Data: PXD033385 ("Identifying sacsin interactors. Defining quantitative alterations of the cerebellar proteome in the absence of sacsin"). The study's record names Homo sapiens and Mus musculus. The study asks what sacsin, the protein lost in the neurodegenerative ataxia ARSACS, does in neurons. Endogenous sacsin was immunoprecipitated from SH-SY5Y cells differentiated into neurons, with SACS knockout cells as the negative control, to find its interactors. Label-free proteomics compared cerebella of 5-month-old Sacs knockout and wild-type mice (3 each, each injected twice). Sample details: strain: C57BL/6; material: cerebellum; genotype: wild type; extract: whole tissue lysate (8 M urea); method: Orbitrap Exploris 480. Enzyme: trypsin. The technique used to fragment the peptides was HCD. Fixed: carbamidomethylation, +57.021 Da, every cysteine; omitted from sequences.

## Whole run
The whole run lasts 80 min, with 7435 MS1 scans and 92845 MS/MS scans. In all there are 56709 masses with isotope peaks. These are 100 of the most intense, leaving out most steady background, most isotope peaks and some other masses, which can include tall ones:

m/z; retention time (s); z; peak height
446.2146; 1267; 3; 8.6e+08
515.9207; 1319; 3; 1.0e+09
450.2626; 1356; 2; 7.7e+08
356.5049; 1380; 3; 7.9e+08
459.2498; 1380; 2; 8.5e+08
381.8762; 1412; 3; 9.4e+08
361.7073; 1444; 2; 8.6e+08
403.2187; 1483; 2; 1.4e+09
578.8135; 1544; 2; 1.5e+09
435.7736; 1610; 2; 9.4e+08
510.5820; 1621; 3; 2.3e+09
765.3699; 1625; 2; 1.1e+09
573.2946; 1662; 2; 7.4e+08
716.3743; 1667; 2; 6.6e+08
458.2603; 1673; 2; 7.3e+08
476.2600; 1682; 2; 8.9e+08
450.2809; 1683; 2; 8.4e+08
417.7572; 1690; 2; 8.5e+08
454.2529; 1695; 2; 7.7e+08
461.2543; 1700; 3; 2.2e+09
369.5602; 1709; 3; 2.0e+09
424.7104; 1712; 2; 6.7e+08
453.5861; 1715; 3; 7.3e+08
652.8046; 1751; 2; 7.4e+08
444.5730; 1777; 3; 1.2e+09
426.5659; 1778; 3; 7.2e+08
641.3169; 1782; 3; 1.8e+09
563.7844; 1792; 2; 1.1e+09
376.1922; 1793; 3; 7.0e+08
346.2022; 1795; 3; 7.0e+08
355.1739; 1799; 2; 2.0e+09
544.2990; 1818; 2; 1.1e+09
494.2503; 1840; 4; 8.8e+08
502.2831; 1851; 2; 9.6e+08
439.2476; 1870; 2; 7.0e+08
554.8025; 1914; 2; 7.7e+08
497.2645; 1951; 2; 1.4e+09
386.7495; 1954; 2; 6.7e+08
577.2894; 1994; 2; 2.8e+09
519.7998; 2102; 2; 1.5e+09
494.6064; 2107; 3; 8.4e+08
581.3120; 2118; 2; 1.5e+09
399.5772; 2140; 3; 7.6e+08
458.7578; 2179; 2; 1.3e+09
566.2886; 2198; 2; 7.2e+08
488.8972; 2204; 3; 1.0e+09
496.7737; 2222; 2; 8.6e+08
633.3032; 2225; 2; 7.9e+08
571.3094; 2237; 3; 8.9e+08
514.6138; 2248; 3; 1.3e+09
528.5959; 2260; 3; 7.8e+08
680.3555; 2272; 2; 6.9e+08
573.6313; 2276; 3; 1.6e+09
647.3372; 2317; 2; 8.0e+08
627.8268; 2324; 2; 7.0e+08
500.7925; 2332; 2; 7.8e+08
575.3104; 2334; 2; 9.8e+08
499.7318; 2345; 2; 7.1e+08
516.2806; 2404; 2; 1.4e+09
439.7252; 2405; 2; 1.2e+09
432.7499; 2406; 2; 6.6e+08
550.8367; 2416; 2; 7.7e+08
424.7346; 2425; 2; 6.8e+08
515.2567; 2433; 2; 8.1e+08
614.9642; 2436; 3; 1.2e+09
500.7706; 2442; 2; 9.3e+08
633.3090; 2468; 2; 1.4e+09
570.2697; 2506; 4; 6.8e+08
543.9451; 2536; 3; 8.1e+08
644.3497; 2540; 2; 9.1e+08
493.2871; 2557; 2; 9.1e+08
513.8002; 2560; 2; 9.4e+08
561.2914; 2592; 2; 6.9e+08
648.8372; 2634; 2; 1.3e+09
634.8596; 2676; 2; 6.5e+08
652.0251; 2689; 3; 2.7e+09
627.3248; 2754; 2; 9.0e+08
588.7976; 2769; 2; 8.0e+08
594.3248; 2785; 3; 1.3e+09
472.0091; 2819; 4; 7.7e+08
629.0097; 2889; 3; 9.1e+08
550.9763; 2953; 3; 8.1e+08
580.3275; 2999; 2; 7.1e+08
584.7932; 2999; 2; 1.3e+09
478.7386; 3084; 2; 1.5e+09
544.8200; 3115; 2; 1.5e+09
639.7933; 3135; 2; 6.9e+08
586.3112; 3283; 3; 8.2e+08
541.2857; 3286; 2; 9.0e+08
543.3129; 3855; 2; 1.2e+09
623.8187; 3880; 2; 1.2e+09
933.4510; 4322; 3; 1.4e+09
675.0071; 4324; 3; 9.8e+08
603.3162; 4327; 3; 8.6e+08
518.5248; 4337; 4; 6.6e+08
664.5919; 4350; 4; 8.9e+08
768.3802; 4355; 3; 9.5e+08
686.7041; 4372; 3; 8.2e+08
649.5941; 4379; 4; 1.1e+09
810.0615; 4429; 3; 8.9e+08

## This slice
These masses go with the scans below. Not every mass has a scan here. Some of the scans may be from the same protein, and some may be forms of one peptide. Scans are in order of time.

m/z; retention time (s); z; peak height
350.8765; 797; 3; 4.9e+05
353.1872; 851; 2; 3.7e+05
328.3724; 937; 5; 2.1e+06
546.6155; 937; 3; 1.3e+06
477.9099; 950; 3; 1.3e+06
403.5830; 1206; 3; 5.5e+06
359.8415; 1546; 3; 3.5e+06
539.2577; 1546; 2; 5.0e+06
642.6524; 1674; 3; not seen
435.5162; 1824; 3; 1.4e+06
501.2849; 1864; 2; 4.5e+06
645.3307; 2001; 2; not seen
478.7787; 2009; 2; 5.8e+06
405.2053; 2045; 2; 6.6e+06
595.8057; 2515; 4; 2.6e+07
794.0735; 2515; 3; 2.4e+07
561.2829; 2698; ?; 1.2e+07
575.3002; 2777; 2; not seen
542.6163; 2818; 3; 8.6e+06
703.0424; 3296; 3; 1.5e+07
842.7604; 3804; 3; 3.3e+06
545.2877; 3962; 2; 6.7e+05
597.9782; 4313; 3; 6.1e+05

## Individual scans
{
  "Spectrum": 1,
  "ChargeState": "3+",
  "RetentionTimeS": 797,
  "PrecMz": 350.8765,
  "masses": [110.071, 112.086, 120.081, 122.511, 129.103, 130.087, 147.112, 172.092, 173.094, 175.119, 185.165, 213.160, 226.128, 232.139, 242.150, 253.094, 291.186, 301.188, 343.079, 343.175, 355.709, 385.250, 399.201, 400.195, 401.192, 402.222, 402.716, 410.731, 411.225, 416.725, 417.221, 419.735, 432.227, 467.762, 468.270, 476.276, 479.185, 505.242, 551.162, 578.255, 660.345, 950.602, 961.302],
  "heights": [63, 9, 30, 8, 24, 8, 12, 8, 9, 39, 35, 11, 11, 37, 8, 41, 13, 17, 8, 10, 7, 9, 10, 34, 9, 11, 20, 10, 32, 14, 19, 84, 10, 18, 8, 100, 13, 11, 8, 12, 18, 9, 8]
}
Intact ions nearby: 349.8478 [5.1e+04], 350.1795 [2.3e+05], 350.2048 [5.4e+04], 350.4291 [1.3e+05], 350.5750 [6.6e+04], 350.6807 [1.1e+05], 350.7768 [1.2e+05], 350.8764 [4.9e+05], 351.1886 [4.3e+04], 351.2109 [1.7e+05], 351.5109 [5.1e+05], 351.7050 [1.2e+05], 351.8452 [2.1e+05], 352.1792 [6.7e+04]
Matches:
- VLQEIHRR [99%]
Protein: Inactive dipeptidyl peptidase 10 (Dpp10, Q6NXK7)
Peak assignments: y1 (175.12); y4++ (291.19); y5++ (355.71); y6++ (419.74); y7++ (476.28); b2 (213.16); y3-NH3++ (226.13); y6-H2O++ (410.73); y6-NH3++ (411.23); y7-NH3++ (467.76); a2 (185.17); LQ internal (242.15); immonium H (110.07); immonium R-NH3 (112.09)

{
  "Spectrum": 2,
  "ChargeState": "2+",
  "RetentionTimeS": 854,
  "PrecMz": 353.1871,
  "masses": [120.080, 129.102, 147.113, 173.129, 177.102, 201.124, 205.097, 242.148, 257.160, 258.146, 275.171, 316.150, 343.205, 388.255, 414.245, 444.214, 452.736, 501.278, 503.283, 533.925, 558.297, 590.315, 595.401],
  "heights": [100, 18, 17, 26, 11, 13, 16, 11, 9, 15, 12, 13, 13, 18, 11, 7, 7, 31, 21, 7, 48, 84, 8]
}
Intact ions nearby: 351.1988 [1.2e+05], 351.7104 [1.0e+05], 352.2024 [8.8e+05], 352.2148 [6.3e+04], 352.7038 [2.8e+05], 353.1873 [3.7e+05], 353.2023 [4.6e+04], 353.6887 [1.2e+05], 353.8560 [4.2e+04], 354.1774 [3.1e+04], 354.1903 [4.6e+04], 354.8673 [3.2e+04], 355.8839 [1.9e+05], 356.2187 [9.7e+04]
Matches:
- FGSAAPR [95%]
Protein: Metabotropic glutamate receptor 2 (Grm2, Q14BI2)
Peak assignments: y3 (343.21); y4 (414.25); y5 (501.28); y6 (558.30); b2 (205.10); a2 (177.10); immonium F (120.08)

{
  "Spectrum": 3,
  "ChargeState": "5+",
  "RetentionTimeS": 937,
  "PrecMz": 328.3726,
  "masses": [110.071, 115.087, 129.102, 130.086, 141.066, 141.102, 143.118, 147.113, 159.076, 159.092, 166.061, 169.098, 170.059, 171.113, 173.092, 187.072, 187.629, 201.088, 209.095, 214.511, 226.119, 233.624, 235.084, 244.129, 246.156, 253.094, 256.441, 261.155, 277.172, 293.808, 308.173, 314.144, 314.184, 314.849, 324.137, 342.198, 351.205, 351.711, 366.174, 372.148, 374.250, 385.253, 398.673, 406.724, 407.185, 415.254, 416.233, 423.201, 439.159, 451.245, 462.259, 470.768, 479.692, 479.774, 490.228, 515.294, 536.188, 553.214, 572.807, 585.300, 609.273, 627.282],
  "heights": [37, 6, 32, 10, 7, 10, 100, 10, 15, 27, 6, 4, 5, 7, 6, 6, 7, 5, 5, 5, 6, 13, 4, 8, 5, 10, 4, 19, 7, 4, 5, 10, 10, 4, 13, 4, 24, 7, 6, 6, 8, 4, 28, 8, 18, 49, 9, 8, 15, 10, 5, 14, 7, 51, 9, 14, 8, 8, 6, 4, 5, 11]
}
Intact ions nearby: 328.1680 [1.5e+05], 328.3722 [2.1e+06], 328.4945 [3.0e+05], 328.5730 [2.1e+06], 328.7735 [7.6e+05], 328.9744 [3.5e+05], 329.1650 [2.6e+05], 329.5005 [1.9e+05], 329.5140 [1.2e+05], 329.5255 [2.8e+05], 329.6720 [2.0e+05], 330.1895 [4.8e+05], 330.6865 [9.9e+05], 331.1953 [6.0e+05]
Matches:
- GIHDADAEARVEARK [99%]
Protein: CLIP-associating protein 2 (Clasp2, Q8BRT1)
Peak assignments: y1 (147.11); y3 (374.25); y3++ (187.63); y7++ (415.25); y7+++ (277.17); y8++ (479.77); y9++ (515.29); y10++ (572.81); b2 (171.11); b3 (308.17); b4 (423.20); y1-H2O (129.10); y1-NH3 (130.09); y8-H2O++ (470.77); a2 (143.12); DA-CO internal (159.08); AE-CO internal (173.09); DA internal (187.07); AE internal (201.09); HD internal (253.09); IHD internal (366.17); HDAD internal (439.16); immonium H (110.07)

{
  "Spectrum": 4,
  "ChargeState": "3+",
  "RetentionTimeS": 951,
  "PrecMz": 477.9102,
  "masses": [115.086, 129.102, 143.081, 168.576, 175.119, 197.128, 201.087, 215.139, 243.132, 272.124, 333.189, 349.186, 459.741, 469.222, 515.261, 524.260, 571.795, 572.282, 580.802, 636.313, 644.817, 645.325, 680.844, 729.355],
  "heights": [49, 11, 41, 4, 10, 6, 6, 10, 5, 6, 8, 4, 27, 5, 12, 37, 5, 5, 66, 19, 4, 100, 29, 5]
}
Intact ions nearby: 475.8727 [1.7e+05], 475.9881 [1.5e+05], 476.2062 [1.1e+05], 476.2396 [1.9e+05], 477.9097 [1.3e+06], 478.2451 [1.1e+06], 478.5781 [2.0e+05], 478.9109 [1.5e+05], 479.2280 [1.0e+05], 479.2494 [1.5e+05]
Matches:
- AAELETARQESAR [99%]
Protein: F-box only protein 41 (Fbxo41, Q6NS60)
Peak assignments: y1 (175.12); y3 (333.19); y8++ (459.74); y9++ (524.26); y10++ (580.80); y11++ (645.33); y12++ (680.84); b2 (143.08); b3 (272.12); y5-H2O (572.28); y9-H2O++ (515.26); y10-H2O++ (571.80); y11-H2O++ (636.31); a2 (115.09); AE internal (201.09); EL-CO internal (215.14); EL internal (243.13)

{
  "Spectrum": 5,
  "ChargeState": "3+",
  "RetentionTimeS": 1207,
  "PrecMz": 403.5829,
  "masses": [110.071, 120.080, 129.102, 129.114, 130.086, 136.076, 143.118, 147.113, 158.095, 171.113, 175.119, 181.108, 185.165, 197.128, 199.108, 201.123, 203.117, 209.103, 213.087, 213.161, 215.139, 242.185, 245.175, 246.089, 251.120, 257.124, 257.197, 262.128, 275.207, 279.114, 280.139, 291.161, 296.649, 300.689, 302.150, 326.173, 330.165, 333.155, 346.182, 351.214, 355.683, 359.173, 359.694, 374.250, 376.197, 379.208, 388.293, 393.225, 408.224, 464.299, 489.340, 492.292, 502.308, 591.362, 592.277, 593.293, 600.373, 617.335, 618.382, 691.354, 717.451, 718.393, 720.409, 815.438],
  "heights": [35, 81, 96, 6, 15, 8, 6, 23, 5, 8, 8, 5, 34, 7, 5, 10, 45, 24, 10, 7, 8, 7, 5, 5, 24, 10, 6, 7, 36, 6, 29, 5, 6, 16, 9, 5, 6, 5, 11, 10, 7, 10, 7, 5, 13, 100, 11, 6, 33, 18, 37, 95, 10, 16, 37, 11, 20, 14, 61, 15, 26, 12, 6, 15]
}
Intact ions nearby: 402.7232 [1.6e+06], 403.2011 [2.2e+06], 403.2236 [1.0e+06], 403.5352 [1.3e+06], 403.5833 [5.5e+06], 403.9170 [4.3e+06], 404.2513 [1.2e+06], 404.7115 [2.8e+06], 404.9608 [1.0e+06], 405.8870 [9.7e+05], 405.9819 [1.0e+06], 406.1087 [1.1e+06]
Matches:
- HAAVLVETIKK [99%]
Protein: CLIP-associating protein 2 (Clasp2, Q8BRT1)
Peak assignments: y1 (147.11); y2 (275.21); y3 (388.29); y4 (489.34); y4++ (245.18); y5 (618.38); y6 (717.45); b2 (209.10); b3 (280.14); b4 (379.21); b5 (492.29); b6 (591.36); b7 (720.41); y1-H2O (129.10); y1-NH3 (130.09); y2-H2O (257.20); y5-H2O (600.37); y5-H2O++ (300.69); b3-H2O (262.13); a2 (181.11); a4 (351.21); a5 (464.30); AV-CO internal (143.12); AV internal (171.11); VL-CO internal (185.17); TI-H2O internal (197.13); VL internal (213.16); TI internal (215.14); IK internal (242.19); VET internal (330.17); immonium H (110.07)

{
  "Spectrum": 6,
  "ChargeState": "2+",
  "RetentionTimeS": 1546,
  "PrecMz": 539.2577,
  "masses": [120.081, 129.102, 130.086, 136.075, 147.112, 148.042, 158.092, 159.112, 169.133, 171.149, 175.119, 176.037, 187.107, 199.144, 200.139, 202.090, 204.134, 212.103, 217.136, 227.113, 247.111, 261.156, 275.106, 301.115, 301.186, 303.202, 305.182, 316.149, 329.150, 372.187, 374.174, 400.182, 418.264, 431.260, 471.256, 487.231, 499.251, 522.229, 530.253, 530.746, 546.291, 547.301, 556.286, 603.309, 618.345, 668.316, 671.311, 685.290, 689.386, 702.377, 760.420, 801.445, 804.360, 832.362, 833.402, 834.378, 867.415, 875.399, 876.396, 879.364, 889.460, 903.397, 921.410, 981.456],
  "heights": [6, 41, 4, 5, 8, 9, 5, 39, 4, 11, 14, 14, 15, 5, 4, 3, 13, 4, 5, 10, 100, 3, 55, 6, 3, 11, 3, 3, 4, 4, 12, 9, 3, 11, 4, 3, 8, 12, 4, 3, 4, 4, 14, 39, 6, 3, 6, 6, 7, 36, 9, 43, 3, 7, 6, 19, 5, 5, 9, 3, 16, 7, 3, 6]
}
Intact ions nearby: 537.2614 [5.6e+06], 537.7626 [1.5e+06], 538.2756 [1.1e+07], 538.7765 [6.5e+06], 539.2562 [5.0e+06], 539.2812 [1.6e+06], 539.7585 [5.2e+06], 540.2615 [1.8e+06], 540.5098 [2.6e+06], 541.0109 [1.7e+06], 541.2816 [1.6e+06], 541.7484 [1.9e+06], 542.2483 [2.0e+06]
Matches:
- SRYDYFAR [99%]
Protein: Metabotropic glutamate receptor 2 (Grm2, Q14BI2) (or a close relative)
Peak assignments: y1 (175.12); y4 (556.29); y5 (671.31); y6 (834.38); b4 (522.23); b5 (685.29); b6 (832.36); b7 (903.40); y1-NH3 (158.09); y7-NH3++ (487.23); b2-NH3 (227.11); a6 (804.36); a7 (875.40); precursor-H2O++ (530.25); precursor-NH3++ (530.75); immonium F (120.08); immonium Y (136.08)
Probable co-eluting peptide: SVEAAAELSAK, charge 2, m/z 538.28; its peaks: y1 (147.11); b2 (187.11); y3 (305.18); b3 (316.15); y4 (418.26); y6 (618.35); y8 (760.42); y9 (889.46)

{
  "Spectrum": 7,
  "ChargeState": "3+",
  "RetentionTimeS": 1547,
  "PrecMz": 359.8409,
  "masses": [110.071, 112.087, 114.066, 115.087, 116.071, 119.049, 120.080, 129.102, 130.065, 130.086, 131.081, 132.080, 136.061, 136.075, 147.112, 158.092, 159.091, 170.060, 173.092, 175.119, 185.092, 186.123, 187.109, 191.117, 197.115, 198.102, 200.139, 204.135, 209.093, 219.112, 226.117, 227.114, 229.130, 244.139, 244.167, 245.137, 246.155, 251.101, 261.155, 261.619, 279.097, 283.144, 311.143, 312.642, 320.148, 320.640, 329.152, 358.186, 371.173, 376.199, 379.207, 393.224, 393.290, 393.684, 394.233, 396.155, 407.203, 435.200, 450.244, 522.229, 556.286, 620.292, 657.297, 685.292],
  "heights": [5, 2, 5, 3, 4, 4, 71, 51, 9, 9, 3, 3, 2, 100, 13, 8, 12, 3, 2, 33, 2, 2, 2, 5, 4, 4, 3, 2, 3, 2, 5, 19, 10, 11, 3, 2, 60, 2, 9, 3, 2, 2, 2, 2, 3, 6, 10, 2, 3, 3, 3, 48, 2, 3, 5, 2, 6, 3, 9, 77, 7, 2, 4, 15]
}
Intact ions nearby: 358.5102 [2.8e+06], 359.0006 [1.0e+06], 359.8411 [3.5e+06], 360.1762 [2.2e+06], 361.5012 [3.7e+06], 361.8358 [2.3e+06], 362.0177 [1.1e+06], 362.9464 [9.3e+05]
The same neutral mass as scan 6, at another charge and at about the same time. Recurring here: that scan's b4, b5, y1 and y4.
Matches:
- SRYDYFAR [99%]
Protein: Metabotropic glutamate receptor 2 (Grm2, Q14BI2) (or a close relative)
Peak assignments: y1 (175.12); y2 (246.16); y3 (393.22); y3++ (197.12); y4 (556.29); b2 (244.14); b3 (407.20); b4 (522.23); b4++ (261.62); b5 (685.29); y1-NH3 (158.09); y2-NH3 (229.13); y3-NH3 (376.20); b2-NH3 (227.11); a3 (379.21); a5 (657.30); FA-CO internal (191.12); FA internal (219.11); YD-CO internal (251.10); YD internal (279.10); RYD internal (435.20); immonium R-NH3 (112.09); immonium F (120.08); immonium Y (136.08)

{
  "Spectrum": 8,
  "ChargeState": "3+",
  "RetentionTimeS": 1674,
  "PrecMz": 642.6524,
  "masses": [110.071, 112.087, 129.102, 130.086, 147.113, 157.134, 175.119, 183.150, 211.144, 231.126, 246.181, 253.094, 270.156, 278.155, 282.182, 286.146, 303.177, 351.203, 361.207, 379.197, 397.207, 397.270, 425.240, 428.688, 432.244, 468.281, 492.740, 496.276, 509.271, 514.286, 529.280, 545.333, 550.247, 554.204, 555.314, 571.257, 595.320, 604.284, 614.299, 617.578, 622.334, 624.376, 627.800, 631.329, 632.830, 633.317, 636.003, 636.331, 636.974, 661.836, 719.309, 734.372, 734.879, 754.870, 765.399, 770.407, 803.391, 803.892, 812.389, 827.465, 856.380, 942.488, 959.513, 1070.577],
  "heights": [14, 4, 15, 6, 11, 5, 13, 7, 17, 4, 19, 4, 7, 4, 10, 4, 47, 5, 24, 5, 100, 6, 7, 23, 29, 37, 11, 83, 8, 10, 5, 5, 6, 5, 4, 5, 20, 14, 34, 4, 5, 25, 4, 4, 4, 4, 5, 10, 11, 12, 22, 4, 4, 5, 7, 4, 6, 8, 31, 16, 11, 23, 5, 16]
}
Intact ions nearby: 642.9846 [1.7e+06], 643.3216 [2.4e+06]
Matches:
- IREILSDDKHDWDQR [99%]
Protein: CLIP-associating protein 2 (Clasp2, Q8BRT1)
Peak assignments: y1 (175.12); y2 (303.18); y4 (604.28); y5 (719.31); y6 (856.38); y6++ (428.69); y7++ (492.74); y8++ (550.25); b7 (827.47); b8 (942.49); b9 (1070.58); b11++ (661.84); b12++ (754.87); b13++ (812.39); y2-NH3 (286.15); b10-H2O++ (595.32); b13-H2O++ (803.39); precursor-NH3+++ (636.97); immonium H (110.07); immonium R-NH3 (112.09); b13-H2O++ isotope (803.89)

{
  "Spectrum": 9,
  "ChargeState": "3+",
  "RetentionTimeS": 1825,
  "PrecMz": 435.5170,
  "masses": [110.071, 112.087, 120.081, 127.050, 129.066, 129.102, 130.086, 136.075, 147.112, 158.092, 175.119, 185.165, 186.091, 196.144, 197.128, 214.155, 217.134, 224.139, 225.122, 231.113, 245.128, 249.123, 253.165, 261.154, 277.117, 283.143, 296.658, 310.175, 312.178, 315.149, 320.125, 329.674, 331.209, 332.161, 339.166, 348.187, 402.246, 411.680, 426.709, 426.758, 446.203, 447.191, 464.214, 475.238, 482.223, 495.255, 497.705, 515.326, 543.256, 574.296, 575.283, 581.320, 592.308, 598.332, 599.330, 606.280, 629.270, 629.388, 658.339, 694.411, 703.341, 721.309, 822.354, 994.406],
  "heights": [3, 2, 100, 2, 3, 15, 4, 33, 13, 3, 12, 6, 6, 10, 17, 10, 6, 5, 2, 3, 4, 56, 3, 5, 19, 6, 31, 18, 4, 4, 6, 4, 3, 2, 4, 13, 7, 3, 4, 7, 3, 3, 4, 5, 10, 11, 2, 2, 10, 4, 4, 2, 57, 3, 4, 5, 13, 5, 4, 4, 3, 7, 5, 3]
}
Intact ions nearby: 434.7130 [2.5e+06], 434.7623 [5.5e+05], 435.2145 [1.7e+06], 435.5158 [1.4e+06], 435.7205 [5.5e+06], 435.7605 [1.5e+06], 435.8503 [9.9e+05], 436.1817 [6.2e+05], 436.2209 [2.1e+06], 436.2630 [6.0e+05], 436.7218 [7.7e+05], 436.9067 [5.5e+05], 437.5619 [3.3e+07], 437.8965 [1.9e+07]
Matches:
- YFGDTDMYHR [99%]
Protein: DnaJ homolog subfamily B member 12 (Dnajb12, Q9QYI4)
Peak assignments: y1 (175.12); y2 (312.18); y3 (475.24); y4 (606.28); y5 (721.31); y6 (822.35); y6++ (411.68); y8 (994.41); y8++ (497.71); y1-NH3 (158.09); a2 (283.14); FGD internal (320.13); immonium H (110.07); immonium R-NH3 (112.09); immonium F (120.08); immonium Y (136.08)

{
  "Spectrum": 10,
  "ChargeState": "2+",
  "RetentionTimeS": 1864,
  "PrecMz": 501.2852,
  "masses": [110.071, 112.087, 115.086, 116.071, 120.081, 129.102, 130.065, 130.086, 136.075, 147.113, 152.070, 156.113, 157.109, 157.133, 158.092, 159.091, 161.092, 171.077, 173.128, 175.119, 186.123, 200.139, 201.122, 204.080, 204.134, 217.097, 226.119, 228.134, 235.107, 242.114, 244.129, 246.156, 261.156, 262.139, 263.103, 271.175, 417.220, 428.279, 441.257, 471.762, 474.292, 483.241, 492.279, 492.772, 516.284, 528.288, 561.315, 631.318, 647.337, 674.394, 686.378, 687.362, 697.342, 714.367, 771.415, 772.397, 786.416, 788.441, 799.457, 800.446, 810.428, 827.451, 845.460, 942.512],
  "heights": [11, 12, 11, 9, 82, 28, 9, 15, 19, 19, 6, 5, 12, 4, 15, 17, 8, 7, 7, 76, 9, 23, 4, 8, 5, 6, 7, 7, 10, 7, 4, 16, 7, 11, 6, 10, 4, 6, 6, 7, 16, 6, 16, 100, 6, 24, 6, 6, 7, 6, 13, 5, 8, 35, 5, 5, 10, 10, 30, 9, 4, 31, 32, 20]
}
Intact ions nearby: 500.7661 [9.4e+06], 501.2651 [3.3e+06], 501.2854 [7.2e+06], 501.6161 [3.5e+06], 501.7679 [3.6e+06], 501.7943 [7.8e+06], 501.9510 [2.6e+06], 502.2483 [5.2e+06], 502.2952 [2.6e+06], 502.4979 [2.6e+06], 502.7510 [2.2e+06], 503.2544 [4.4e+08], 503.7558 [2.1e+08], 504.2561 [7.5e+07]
Matches:
- RGNLSWLR [99%]
Protein: Osteoclast-stimulating factor 1 (Ostf1, Q62422)
Peak assignments: y1 (175.12); y4 (561.32); y5 (674.39); y6 (788.44); y7 (845.46); b4 (441.26); b5 (528.29); b6 (714.37); b7 (827.45); y1-H2O (157.11); y1-NH3 (158.09); y2-NH3 (271.18); y6-NH3 (771.42); b6-NH3 (697.34); b7-NH3 (810.43); a7 (799.46); precursor-H2O++ (492.28); precursor-NH3++ (492.77); LS-CO internal (173.13); NL-CO internal (200.14); LS internal (201.12); NL internal (228.13); immonium R-NH3 (112.09); immonium W (159.09)

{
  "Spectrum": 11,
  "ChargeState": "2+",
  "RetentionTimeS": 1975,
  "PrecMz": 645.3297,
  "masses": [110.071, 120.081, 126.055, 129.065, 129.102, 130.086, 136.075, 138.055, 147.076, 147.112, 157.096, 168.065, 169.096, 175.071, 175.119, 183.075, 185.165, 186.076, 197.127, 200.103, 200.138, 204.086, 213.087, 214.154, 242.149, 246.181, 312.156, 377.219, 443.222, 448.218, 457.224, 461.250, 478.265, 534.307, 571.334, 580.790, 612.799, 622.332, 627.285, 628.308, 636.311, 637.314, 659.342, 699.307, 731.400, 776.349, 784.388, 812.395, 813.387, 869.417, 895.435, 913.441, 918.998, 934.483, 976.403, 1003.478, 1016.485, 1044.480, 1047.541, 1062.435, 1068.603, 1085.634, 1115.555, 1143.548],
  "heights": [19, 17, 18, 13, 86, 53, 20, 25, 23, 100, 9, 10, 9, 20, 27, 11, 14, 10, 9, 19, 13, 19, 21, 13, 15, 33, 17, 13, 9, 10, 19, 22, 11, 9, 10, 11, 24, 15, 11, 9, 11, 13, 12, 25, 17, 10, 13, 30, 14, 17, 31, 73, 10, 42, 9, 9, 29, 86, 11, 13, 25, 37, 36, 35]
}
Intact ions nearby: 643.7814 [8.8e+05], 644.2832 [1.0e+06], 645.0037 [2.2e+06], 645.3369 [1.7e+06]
Matches:
- SREYYITMVK [99%]
Protein: Inactive dipeptidyl peptidase 10 (Dpp10, Q6NXK7)
Peak assignments: y1 (147.11); y2 (246.18); y3 (377.22); y4 (478.27); b5 (699.31); b6 (812.40); b7 (913.44); b7++ (457.22); b8 (1044.48); b9 (1143.55); y1-H2O (129.10); y1-NH3 (130.09); b7-H2O (895.44); b7-H2O++ (448.22); a8 (1016.49); a9 (1115.56); immonium Y (136.08)

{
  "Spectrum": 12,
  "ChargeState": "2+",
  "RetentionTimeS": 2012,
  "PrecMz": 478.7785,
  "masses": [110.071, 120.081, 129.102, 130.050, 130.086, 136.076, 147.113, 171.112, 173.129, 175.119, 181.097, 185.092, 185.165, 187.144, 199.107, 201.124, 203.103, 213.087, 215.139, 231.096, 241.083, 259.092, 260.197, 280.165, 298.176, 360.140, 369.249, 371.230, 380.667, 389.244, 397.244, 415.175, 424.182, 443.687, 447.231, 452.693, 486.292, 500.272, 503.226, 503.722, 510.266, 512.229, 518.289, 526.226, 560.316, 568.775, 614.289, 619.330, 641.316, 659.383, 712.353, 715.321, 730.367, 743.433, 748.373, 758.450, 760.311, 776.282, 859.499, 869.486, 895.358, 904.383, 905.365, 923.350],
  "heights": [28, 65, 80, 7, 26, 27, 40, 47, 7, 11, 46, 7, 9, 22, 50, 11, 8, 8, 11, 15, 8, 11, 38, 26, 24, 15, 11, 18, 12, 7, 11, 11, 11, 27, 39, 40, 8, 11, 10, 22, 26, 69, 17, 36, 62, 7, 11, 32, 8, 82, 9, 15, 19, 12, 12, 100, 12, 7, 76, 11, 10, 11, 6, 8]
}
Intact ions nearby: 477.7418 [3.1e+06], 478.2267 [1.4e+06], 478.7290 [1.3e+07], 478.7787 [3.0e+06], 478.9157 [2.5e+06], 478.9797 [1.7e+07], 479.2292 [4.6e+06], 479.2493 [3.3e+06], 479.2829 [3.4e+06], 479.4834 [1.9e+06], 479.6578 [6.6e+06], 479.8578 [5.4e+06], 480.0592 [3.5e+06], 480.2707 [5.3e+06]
Matches:
- PTVVISQGR [99%]
Protein: Dihydropyrimidinase-related protein 4 (Dpysl4, O35098)
Peak assignments: y1 (175.12); y4 (447.23); y5 (560.32); y6 (659.38); y7 (758.45); y8 (859.50); b2 (199.11); b3 (298.18); b4 (397.24); b2-H2O (181.10); b3-H2O (280.17); a2 (171.11); a4 (369.25)

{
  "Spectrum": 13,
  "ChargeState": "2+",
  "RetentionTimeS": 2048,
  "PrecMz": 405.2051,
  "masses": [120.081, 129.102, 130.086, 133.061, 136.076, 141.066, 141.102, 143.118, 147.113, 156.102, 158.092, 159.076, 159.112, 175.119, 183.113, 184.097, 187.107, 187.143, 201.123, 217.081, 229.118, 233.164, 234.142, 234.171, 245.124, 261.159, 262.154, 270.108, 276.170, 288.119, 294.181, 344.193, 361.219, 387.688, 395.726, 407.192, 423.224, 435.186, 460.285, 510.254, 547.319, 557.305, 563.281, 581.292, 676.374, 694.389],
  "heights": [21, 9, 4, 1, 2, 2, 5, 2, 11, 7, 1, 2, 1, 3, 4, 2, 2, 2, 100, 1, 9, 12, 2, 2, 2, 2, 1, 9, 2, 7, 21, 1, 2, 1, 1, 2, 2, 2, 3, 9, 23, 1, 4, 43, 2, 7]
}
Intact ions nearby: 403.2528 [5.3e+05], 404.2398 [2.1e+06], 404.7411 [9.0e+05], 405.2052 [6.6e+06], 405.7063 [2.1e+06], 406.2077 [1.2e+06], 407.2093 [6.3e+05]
Matches:
- DIASEFK [95%]
Protein: Atlastin-3 (Atl3, Q91YH5) (or a close relative)
Peak assignments: y1 (147.11); y2 (294.18); y3 (423.22); y4 (510.25); y5 (581.29); b2 (229.12); y1-H2O (129.10); y1-NH3 (130.09); y2-H2O (276.17); y5-H2O (563.28); a2 (201.12); AS-H2O internal (141.07); AS internal (159.08); SE internal (217.08); ASE-H2O internal (270.11); ASE internal (288.12); ASEF internal (435.19); immonium F (120.08)

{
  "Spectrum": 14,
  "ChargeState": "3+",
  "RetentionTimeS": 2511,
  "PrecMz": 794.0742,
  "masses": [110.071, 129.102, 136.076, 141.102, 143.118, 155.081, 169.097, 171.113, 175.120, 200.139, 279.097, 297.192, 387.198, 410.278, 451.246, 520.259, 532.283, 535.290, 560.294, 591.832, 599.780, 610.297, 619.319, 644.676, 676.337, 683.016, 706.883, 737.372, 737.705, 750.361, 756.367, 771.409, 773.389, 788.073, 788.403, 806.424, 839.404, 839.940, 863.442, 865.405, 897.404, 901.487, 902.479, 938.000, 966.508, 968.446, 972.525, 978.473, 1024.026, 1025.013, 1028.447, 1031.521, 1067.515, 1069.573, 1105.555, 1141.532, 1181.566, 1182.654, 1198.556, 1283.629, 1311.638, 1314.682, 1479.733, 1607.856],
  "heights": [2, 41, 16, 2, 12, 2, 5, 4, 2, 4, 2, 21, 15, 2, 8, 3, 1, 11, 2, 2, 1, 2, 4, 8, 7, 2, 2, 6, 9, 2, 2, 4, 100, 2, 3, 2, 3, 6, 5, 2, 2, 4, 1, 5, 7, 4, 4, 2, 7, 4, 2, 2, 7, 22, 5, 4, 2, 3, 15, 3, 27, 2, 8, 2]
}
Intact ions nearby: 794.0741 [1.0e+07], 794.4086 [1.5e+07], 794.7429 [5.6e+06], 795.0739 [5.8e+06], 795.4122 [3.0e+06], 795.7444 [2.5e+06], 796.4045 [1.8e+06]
Matches:
- GLYDGPVHEVMLPAKPGSGTQAR [99%]
Protein: Dihydropyrimidinase-related protein 4 (Dpysl4, O35098)
Peak assignments: y1 (175.12); y5 (532.28); y6 (619.32); y7 (676.34); y8 (773.39); y8++ (387.20); y9 (901.49); y9++ (451.25); y10 (972.53); y11 (1069.57); y11++ (535.29); y12 (1182.65); y12++ (591.83); y14++ (706.88); y15++ (771.41); y16++ (839.94); y18++ (938.00); y19++ (966.51); y20++ (1024.03); y20+++ (683.02); y21++ (1105.56); y21+++ (737.37); b2 (171.11); b8 (839.40); b9 (968.45); b10 (1067.52); b11 (1198.56); b11++ (599.78); b12 (1311.64); b14 (1479.73); y8-NH3 (756.37); a2 (143.12); precursor-H2O+++ (788.07); precursor-NH3+++ (788.40); PA-CO internal (141.10); GP internal (155.08); PA internal (169.10); AK internal (200.14); YD internal (279.10); PAK internal (297.19); LPAK internal (410.28); immonium H (110.07); immonium Y (136.08); y21+++ isotope (737.71)

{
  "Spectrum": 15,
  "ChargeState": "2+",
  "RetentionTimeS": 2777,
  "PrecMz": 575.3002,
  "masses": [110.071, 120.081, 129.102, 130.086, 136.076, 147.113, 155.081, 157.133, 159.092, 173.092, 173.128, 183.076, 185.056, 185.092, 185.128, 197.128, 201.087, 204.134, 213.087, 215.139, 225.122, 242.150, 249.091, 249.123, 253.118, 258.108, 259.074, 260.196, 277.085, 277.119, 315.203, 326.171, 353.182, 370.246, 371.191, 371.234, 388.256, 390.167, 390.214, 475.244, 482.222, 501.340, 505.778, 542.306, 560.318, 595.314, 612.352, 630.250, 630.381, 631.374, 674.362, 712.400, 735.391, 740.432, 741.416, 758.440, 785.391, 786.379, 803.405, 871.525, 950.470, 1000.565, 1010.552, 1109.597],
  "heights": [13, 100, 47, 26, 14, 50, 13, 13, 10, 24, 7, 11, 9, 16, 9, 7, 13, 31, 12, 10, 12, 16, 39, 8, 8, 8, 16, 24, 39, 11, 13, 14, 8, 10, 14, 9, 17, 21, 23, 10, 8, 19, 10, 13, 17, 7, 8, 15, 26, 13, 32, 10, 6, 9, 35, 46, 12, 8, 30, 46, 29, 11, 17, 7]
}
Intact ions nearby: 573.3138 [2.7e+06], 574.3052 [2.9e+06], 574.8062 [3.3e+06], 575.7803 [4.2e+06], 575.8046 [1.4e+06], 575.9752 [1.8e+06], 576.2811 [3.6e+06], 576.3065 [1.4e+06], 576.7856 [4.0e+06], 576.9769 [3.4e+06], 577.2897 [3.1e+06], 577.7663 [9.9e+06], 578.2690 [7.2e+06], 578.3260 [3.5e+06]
Matches:
- TVPPDFFQAK [40%]
- another sequence or form [60%]
Protein: Metabotropic glutamate receptor 2 (Grm2, Q14BI2), if the peptide is right
Peak assignments: y1 (147.11); y8++ (475.24); y1-H2O (129.10); y1-NH3 (130.09); b7-H2O (786.38); a2 (173.13); immonium F (120.08)
Probable co-eluting peptide: M[+15.9949]ELQEIQLK, charge 2, m/z 574.31; its peaks: y2 (260.20); b2 (277.09); y3 (388.26); b3 (390.17); y4 (501.34); y5 (630.38); y6 (758.44); y7 (871.53); y8 (1000.57)

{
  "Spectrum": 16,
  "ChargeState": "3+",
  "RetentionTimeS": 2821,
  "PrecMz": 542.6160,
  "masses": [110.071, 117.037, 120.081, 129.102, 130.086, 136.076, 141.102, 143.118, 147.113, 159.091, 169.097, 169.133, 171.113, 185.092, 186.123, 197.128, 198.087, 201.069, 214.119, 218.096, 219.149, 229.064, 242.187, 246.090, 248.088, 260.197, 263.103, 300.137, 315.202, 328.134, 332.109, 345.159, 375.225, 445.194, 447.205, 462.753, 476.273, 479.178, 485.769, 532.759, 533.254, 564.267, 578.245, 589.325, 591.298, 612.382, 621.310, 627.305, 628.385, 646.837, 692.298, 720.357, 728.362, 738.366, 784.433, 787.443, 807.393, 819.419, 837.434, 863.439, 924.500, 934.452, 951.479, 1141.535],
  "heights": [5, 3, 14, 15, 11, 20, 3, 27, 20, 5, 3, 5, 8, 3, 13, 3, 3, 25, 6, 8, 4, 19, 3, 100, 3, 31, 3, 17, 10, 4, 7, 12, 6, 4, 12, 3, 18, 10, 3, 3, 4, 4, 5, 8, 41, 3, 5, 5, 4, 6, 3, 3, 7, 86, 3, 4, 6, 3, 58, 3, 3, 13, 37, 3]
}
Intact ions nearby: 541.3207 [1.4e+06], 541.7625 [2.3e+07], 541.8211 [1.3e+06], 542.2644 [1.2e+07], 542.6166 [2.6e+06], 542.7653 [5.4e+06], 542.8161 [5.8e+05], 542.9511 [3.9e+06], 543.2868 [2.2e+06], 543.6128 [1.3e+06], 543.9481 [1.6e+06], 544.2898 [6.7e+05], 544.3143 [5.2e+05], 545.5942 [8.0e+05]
Compared with scan 14, this peptide measures about 754.37 Da lighter. The peaks in common include that scan's b2. Shifted by that mass, divided by the ion's charge: that scan's y9 to 147.11 (y1 here), y11 to 315.20 (y3 here), y16++ to 462.75 (y8++ here), y19++ to 589.33 (y11++ here), y20++ to 646.84 (y12++ here).
Matches:
- GLYDGPVHEVMLPAK [90%]
Protein: Dihydropyrimidinase-related protein 4 (Dpysl4, O35098)
Peak assignments: y1 (147.11); y3 (315.20); y7 (787.44); y8 (924.50); y8++ (462.75); y11++ (589.33); y12++ (646.84); y13++ (728.36); b2 (171.11); y1-H2O (129.10); y1-NH3 (130.09); a2 (143.12); immonium H (110.07); immonium Y (136.08)

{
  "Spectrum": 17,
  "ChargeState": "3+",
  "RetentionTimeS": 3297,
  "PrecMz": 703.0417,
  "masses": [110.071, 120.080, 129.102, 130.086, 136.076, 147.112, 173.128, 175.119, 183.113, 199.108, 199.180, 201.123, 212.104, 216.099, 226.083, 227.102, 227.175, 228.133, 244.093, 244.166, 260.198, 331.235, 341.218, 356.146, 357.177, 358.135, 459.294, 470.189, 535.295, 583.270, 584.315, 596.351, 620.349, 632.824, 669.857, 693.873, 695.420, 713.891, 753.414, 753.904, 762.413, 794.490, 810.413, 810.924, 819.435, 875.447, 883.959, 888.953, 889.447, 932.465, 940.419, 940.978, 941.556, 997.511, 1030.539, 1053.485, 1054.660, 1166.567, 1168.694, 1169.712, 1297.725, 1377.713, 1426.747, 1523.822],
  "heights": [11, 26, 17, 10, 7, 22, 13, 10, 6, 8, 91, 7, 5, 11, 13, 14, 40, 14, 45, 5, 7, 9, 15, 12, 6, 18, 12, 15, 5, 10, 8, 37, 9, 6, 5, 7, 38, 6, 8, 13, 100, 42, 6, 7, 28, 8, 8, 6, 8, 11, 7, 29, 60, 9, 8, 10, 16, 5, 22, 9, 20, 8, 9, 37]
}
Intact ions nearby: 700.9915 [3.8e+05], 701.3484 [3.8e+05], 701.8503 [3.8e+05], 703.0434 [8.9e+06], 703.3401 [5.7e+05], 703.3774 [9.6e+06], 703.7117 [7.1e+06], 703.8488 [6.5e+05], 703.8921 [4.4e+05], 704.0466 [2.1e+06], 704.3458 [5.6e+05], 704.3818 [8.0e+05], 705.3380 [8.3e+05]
Matches:
- ILNENPEENLFVVHQAIK [99%]
Protein: Ermin (Ermn, Q5EBJ4)
Peak assignments: y1 (147.11); y2 (260.20); y3 (331.24); y4 (459.29); y5 (596.35); y6 (695.42); y7 (794.49); y8 (941.56); y10 (1168.69); y11 (1297.73); y12++ (713.89); y13 (1523.82); y13++ (762.41); y14++ (819.44); y15++ (883.96); y16++ (940.98); y17++ (997.51); b2 (227.18); b3 (341.22); b9 (1053.49); b10 (1166.57); b15++ (888.95); y1-H2O (129.10); y1-NH3 (130.09); y13-H2O++ (753.41); y13-NH3++ (753.90); y14-NH3++ (810.92); y15-NH3++ (875.45); y16-NH3++ (932.47); a2 (199.18); PE-CO internal (199.11); NP internal (212.10); NE-CO internal (216.10); NE-H2O internal (226.08); PE internal (227.10); LN internal (228.13); NE internal (244.09); PEE internal (356.15); LNE internal (357.18); NEN internal (358.14); ENPE internal (470.19); PEENL internal (583.27); immonium H (110.07); immonium F (120.08); b15++ isotope (889.45)

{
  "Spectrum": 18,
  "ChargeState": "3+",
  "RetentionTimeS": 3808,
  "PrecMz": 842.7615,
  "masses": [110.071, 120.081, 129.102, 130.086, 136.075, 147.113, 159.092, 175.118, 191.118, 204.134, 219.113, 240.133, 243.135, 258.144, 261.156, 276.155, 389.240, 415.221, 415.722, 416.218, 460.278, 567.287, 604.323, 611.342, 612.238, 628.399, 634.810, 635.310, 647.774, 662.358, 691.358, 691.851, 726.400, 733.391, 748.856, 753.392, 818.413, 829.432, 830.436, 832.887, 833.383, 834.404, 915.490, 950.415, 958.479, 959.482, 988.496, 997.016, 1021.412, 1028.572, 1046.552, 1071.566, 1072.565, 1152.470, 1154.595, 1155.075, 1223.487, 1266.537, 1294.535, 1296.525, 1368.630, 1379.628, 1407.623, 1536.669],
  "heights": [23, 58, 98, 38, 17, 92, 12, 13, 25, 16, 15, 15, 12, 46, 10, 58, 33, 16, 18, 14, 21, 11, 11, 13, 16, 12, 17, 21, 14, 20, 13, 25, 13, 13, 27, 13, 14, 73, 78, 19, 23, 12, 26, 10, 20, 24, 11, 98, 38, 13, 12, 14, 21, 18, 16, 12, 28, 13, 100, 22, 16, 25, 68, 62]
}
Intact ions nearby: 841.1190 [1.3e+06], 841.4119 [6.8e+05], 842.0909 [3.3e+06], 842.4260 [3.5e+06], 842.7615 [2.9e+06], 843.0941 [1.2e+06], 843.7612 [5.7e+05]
Matches:
- AFTDVPSVQIYSSRELEETLNK [90%]
Protein: CLIP-associating protein 2 (Clasp2, Q8BRT1)
Peak assignments: y1 (147.11); y2 (261.16); y5 (604.32); y17++ (997.02); y18++ (1046.55); y20++ (1154.60); b2 (219.11); y1-H2O (129.10); y1-NH3 (130.09); y7-NH3 (829.43); y7-NH3++ (415.22); y8-NH3 (958.48); y17-NH3++ (988.50); a2 (191.12); immonium F (120.08); immonium Y (136.08); y7-NH3 isotope (830.44); y8-NH3 isotope (959.48)

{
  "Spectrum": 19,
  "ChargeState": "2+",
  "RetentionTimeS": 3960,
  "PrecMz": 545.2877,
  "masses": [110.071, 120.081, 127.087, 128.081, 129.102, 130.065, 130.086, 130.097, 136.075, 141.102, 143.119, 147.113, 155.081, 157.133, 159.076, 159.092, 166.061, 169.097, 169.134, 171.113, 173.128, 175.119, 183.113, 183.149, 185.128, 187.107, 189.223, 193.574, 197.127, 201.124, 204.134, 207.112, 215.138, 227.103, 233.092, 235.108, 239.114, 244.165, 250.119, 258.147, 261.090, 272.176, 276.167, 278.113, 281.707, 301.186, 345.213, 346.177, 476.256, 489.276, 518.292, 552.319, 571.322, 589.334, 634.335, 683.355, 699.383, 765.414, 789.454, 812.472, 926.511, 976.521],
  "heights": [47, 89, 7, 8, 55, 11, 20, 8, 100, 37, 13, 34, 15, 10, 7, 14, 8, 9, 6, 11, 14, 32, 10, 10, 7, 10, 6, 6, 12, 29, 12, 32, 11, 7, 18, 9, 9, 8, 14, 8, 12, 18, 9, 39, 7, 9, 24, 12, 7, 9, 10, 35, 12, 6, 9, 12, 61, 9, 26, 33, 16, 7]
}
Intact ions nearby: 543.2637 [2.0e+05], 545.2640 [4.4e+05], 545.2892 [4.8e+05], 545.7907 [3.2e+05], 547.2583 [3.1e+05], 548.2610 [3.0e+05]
Matches:
- YNIFTYLR [98%]
Protein: Metabotropic glutamate receptor 2 (Grm2, Q14BI2)
Peak assignments: y1 (175.12); y4 (552.32); y5 (699.38); y6 (812.47); y7 (926.51); b2 (278.11); b2-NH3 (261.09); a2 (250.12); immonium F (120.08); immonium Y (136.08)

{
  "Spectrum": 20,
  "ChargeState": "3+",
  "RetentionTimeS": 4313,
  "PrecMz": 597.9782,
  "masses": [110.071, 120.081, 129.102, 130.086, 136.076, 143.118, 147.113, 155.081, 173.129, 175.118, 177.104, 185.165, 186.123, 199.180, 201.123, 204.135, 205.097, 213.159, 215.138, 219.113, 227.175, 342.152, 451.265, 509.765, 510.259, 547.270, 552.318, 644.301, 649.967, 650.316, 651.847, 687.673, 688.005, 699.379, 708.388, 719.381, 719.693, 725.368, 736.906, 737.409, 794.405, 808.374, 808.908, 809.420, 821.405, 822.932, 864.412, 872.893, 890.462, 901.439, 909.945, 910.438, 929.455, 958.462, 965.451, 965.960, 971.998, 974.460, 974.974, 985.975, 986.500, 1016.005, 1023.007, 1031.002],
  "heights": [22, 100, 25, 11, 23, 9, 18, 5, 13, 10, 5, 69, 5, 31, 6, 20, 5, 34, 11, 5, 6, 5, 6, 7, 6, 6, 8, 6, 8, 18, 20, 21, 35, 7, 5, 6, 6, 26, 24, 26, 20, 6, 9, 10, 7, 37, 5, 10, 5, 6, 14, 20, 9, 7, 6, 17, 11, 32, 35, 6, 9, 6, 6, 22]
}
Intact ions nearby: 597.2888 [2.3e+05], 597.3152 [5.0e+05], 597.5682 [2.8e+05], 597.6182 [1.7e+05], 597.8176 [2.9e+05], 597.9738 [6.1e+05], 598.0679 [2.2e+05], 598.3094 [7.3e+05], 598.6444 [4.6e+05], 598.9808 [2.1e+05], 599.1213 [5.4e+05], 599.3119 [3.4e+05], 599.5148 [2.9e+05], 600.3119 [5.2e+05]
Against scan 19, this peptide measures about 702.35 Da heavier. Recurring here: scan 19's y1, y4 and y5.
Matches:
- FGDGIGRYNIFTYLR [99%]
Protein: Metabotropic glutamate receptor 2 (Grm2, Q14BI2)
Peak assignments: y1 (175.12); y3 (451.27); y4 (552.32); y5 (699.38); y10++ (651.85); y11++ (708.39); y12++ (736.91); y13++ (794.41); y14++ (822.93); b2 (205.10); b10++ (547.27); b14++ (809.42); a2 (177.10); immonium F (120.08); immonium Y (136.08); y12++ isotope (737.41)

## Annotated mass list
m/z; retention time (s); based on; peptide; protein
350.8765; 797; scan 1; VLQEIHRR; Dpp10
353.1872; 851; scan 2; FGSAAPR; Grm2
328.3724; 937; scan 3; GIHDADAEARVEARK; Clasp2
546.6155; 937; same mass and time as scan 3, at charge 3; GIHDADAEARVEARK; Clasp2
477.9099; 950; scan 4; AAELETARQESAR; Fbxo41
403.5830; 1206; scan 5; HAAVLVETIKK; Clasp2
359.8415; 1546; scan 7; SRYDYFAR; Grm2 (or a close relative)
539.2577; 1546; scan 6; SRYDYFAR; Grm2 (or a close relative)
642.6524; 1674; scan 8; IREILSDDKHDWDQR; Clasp2
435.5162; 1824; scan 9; YFGDTDMYHR; Dnajb12
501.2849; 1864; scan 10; RGNLSWLR; Ostf1
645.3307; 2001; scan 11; SREYYITMVK; Dpp10
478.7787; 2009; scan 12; PTVVISQGR; Dpysl4
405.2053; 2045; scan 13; DIASEFK; Atl3 (or a close relative)
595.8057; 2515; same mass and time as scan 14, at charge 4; GLYDGPVHEVMLPAKPGSGTQAR; Dpysl4
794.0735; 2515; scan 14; GLYDGPVHEVMLPAKPGSGTQAR; Dpysl4
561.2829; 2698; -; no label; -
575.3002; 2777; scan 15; TVPPDFFQAK (only a guess); Grm2, if the peptide is right
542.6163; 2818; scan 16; GLYDGPVHEVMLPAK; Dpysl4
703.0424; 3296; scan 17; ILNENPEENLFVVHQAIK; Ermn
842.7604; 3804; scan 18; AFTDVPSVQIYSSRELEETLNK; Clasp2
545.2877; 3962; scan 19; YNIFTYLR; Grm2
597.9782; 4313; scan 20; FGDGIGRYNIFTYLR; Grm2

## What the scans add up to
- Scans 1 and 11: 2 peptides of Inactive dipeptidyl peptidase 10 (Dpp10, Q6NXK7). These scans cover residues 317-326 and 612-619 of its 797 residues.
- Scans 2, 6, 7, 19 and 20: 4 peptides of Metabotropic glutamate receptor 2 (Grm2, Q14BI2). These scans cover residues 176-183, 446-460 and 835-841 of its 872 residues. 1 of the peptides could also come from a close relative. Scan 15 may belong here too.
- Scans 3, 5, 8 and 18: 4 peptides of CLIP-associating protein 2 (Clasp2, Q8BRT1). These scans cover residues 79-115 and 257-282 of its 1286 residues.
- Scans 12, 14 and 16: 3 peptides of Dihydropyrimidinase-related protein 4 (Dpysl4, O35098). These scans cover residues 443-451 and 497-519 of its 572 residues.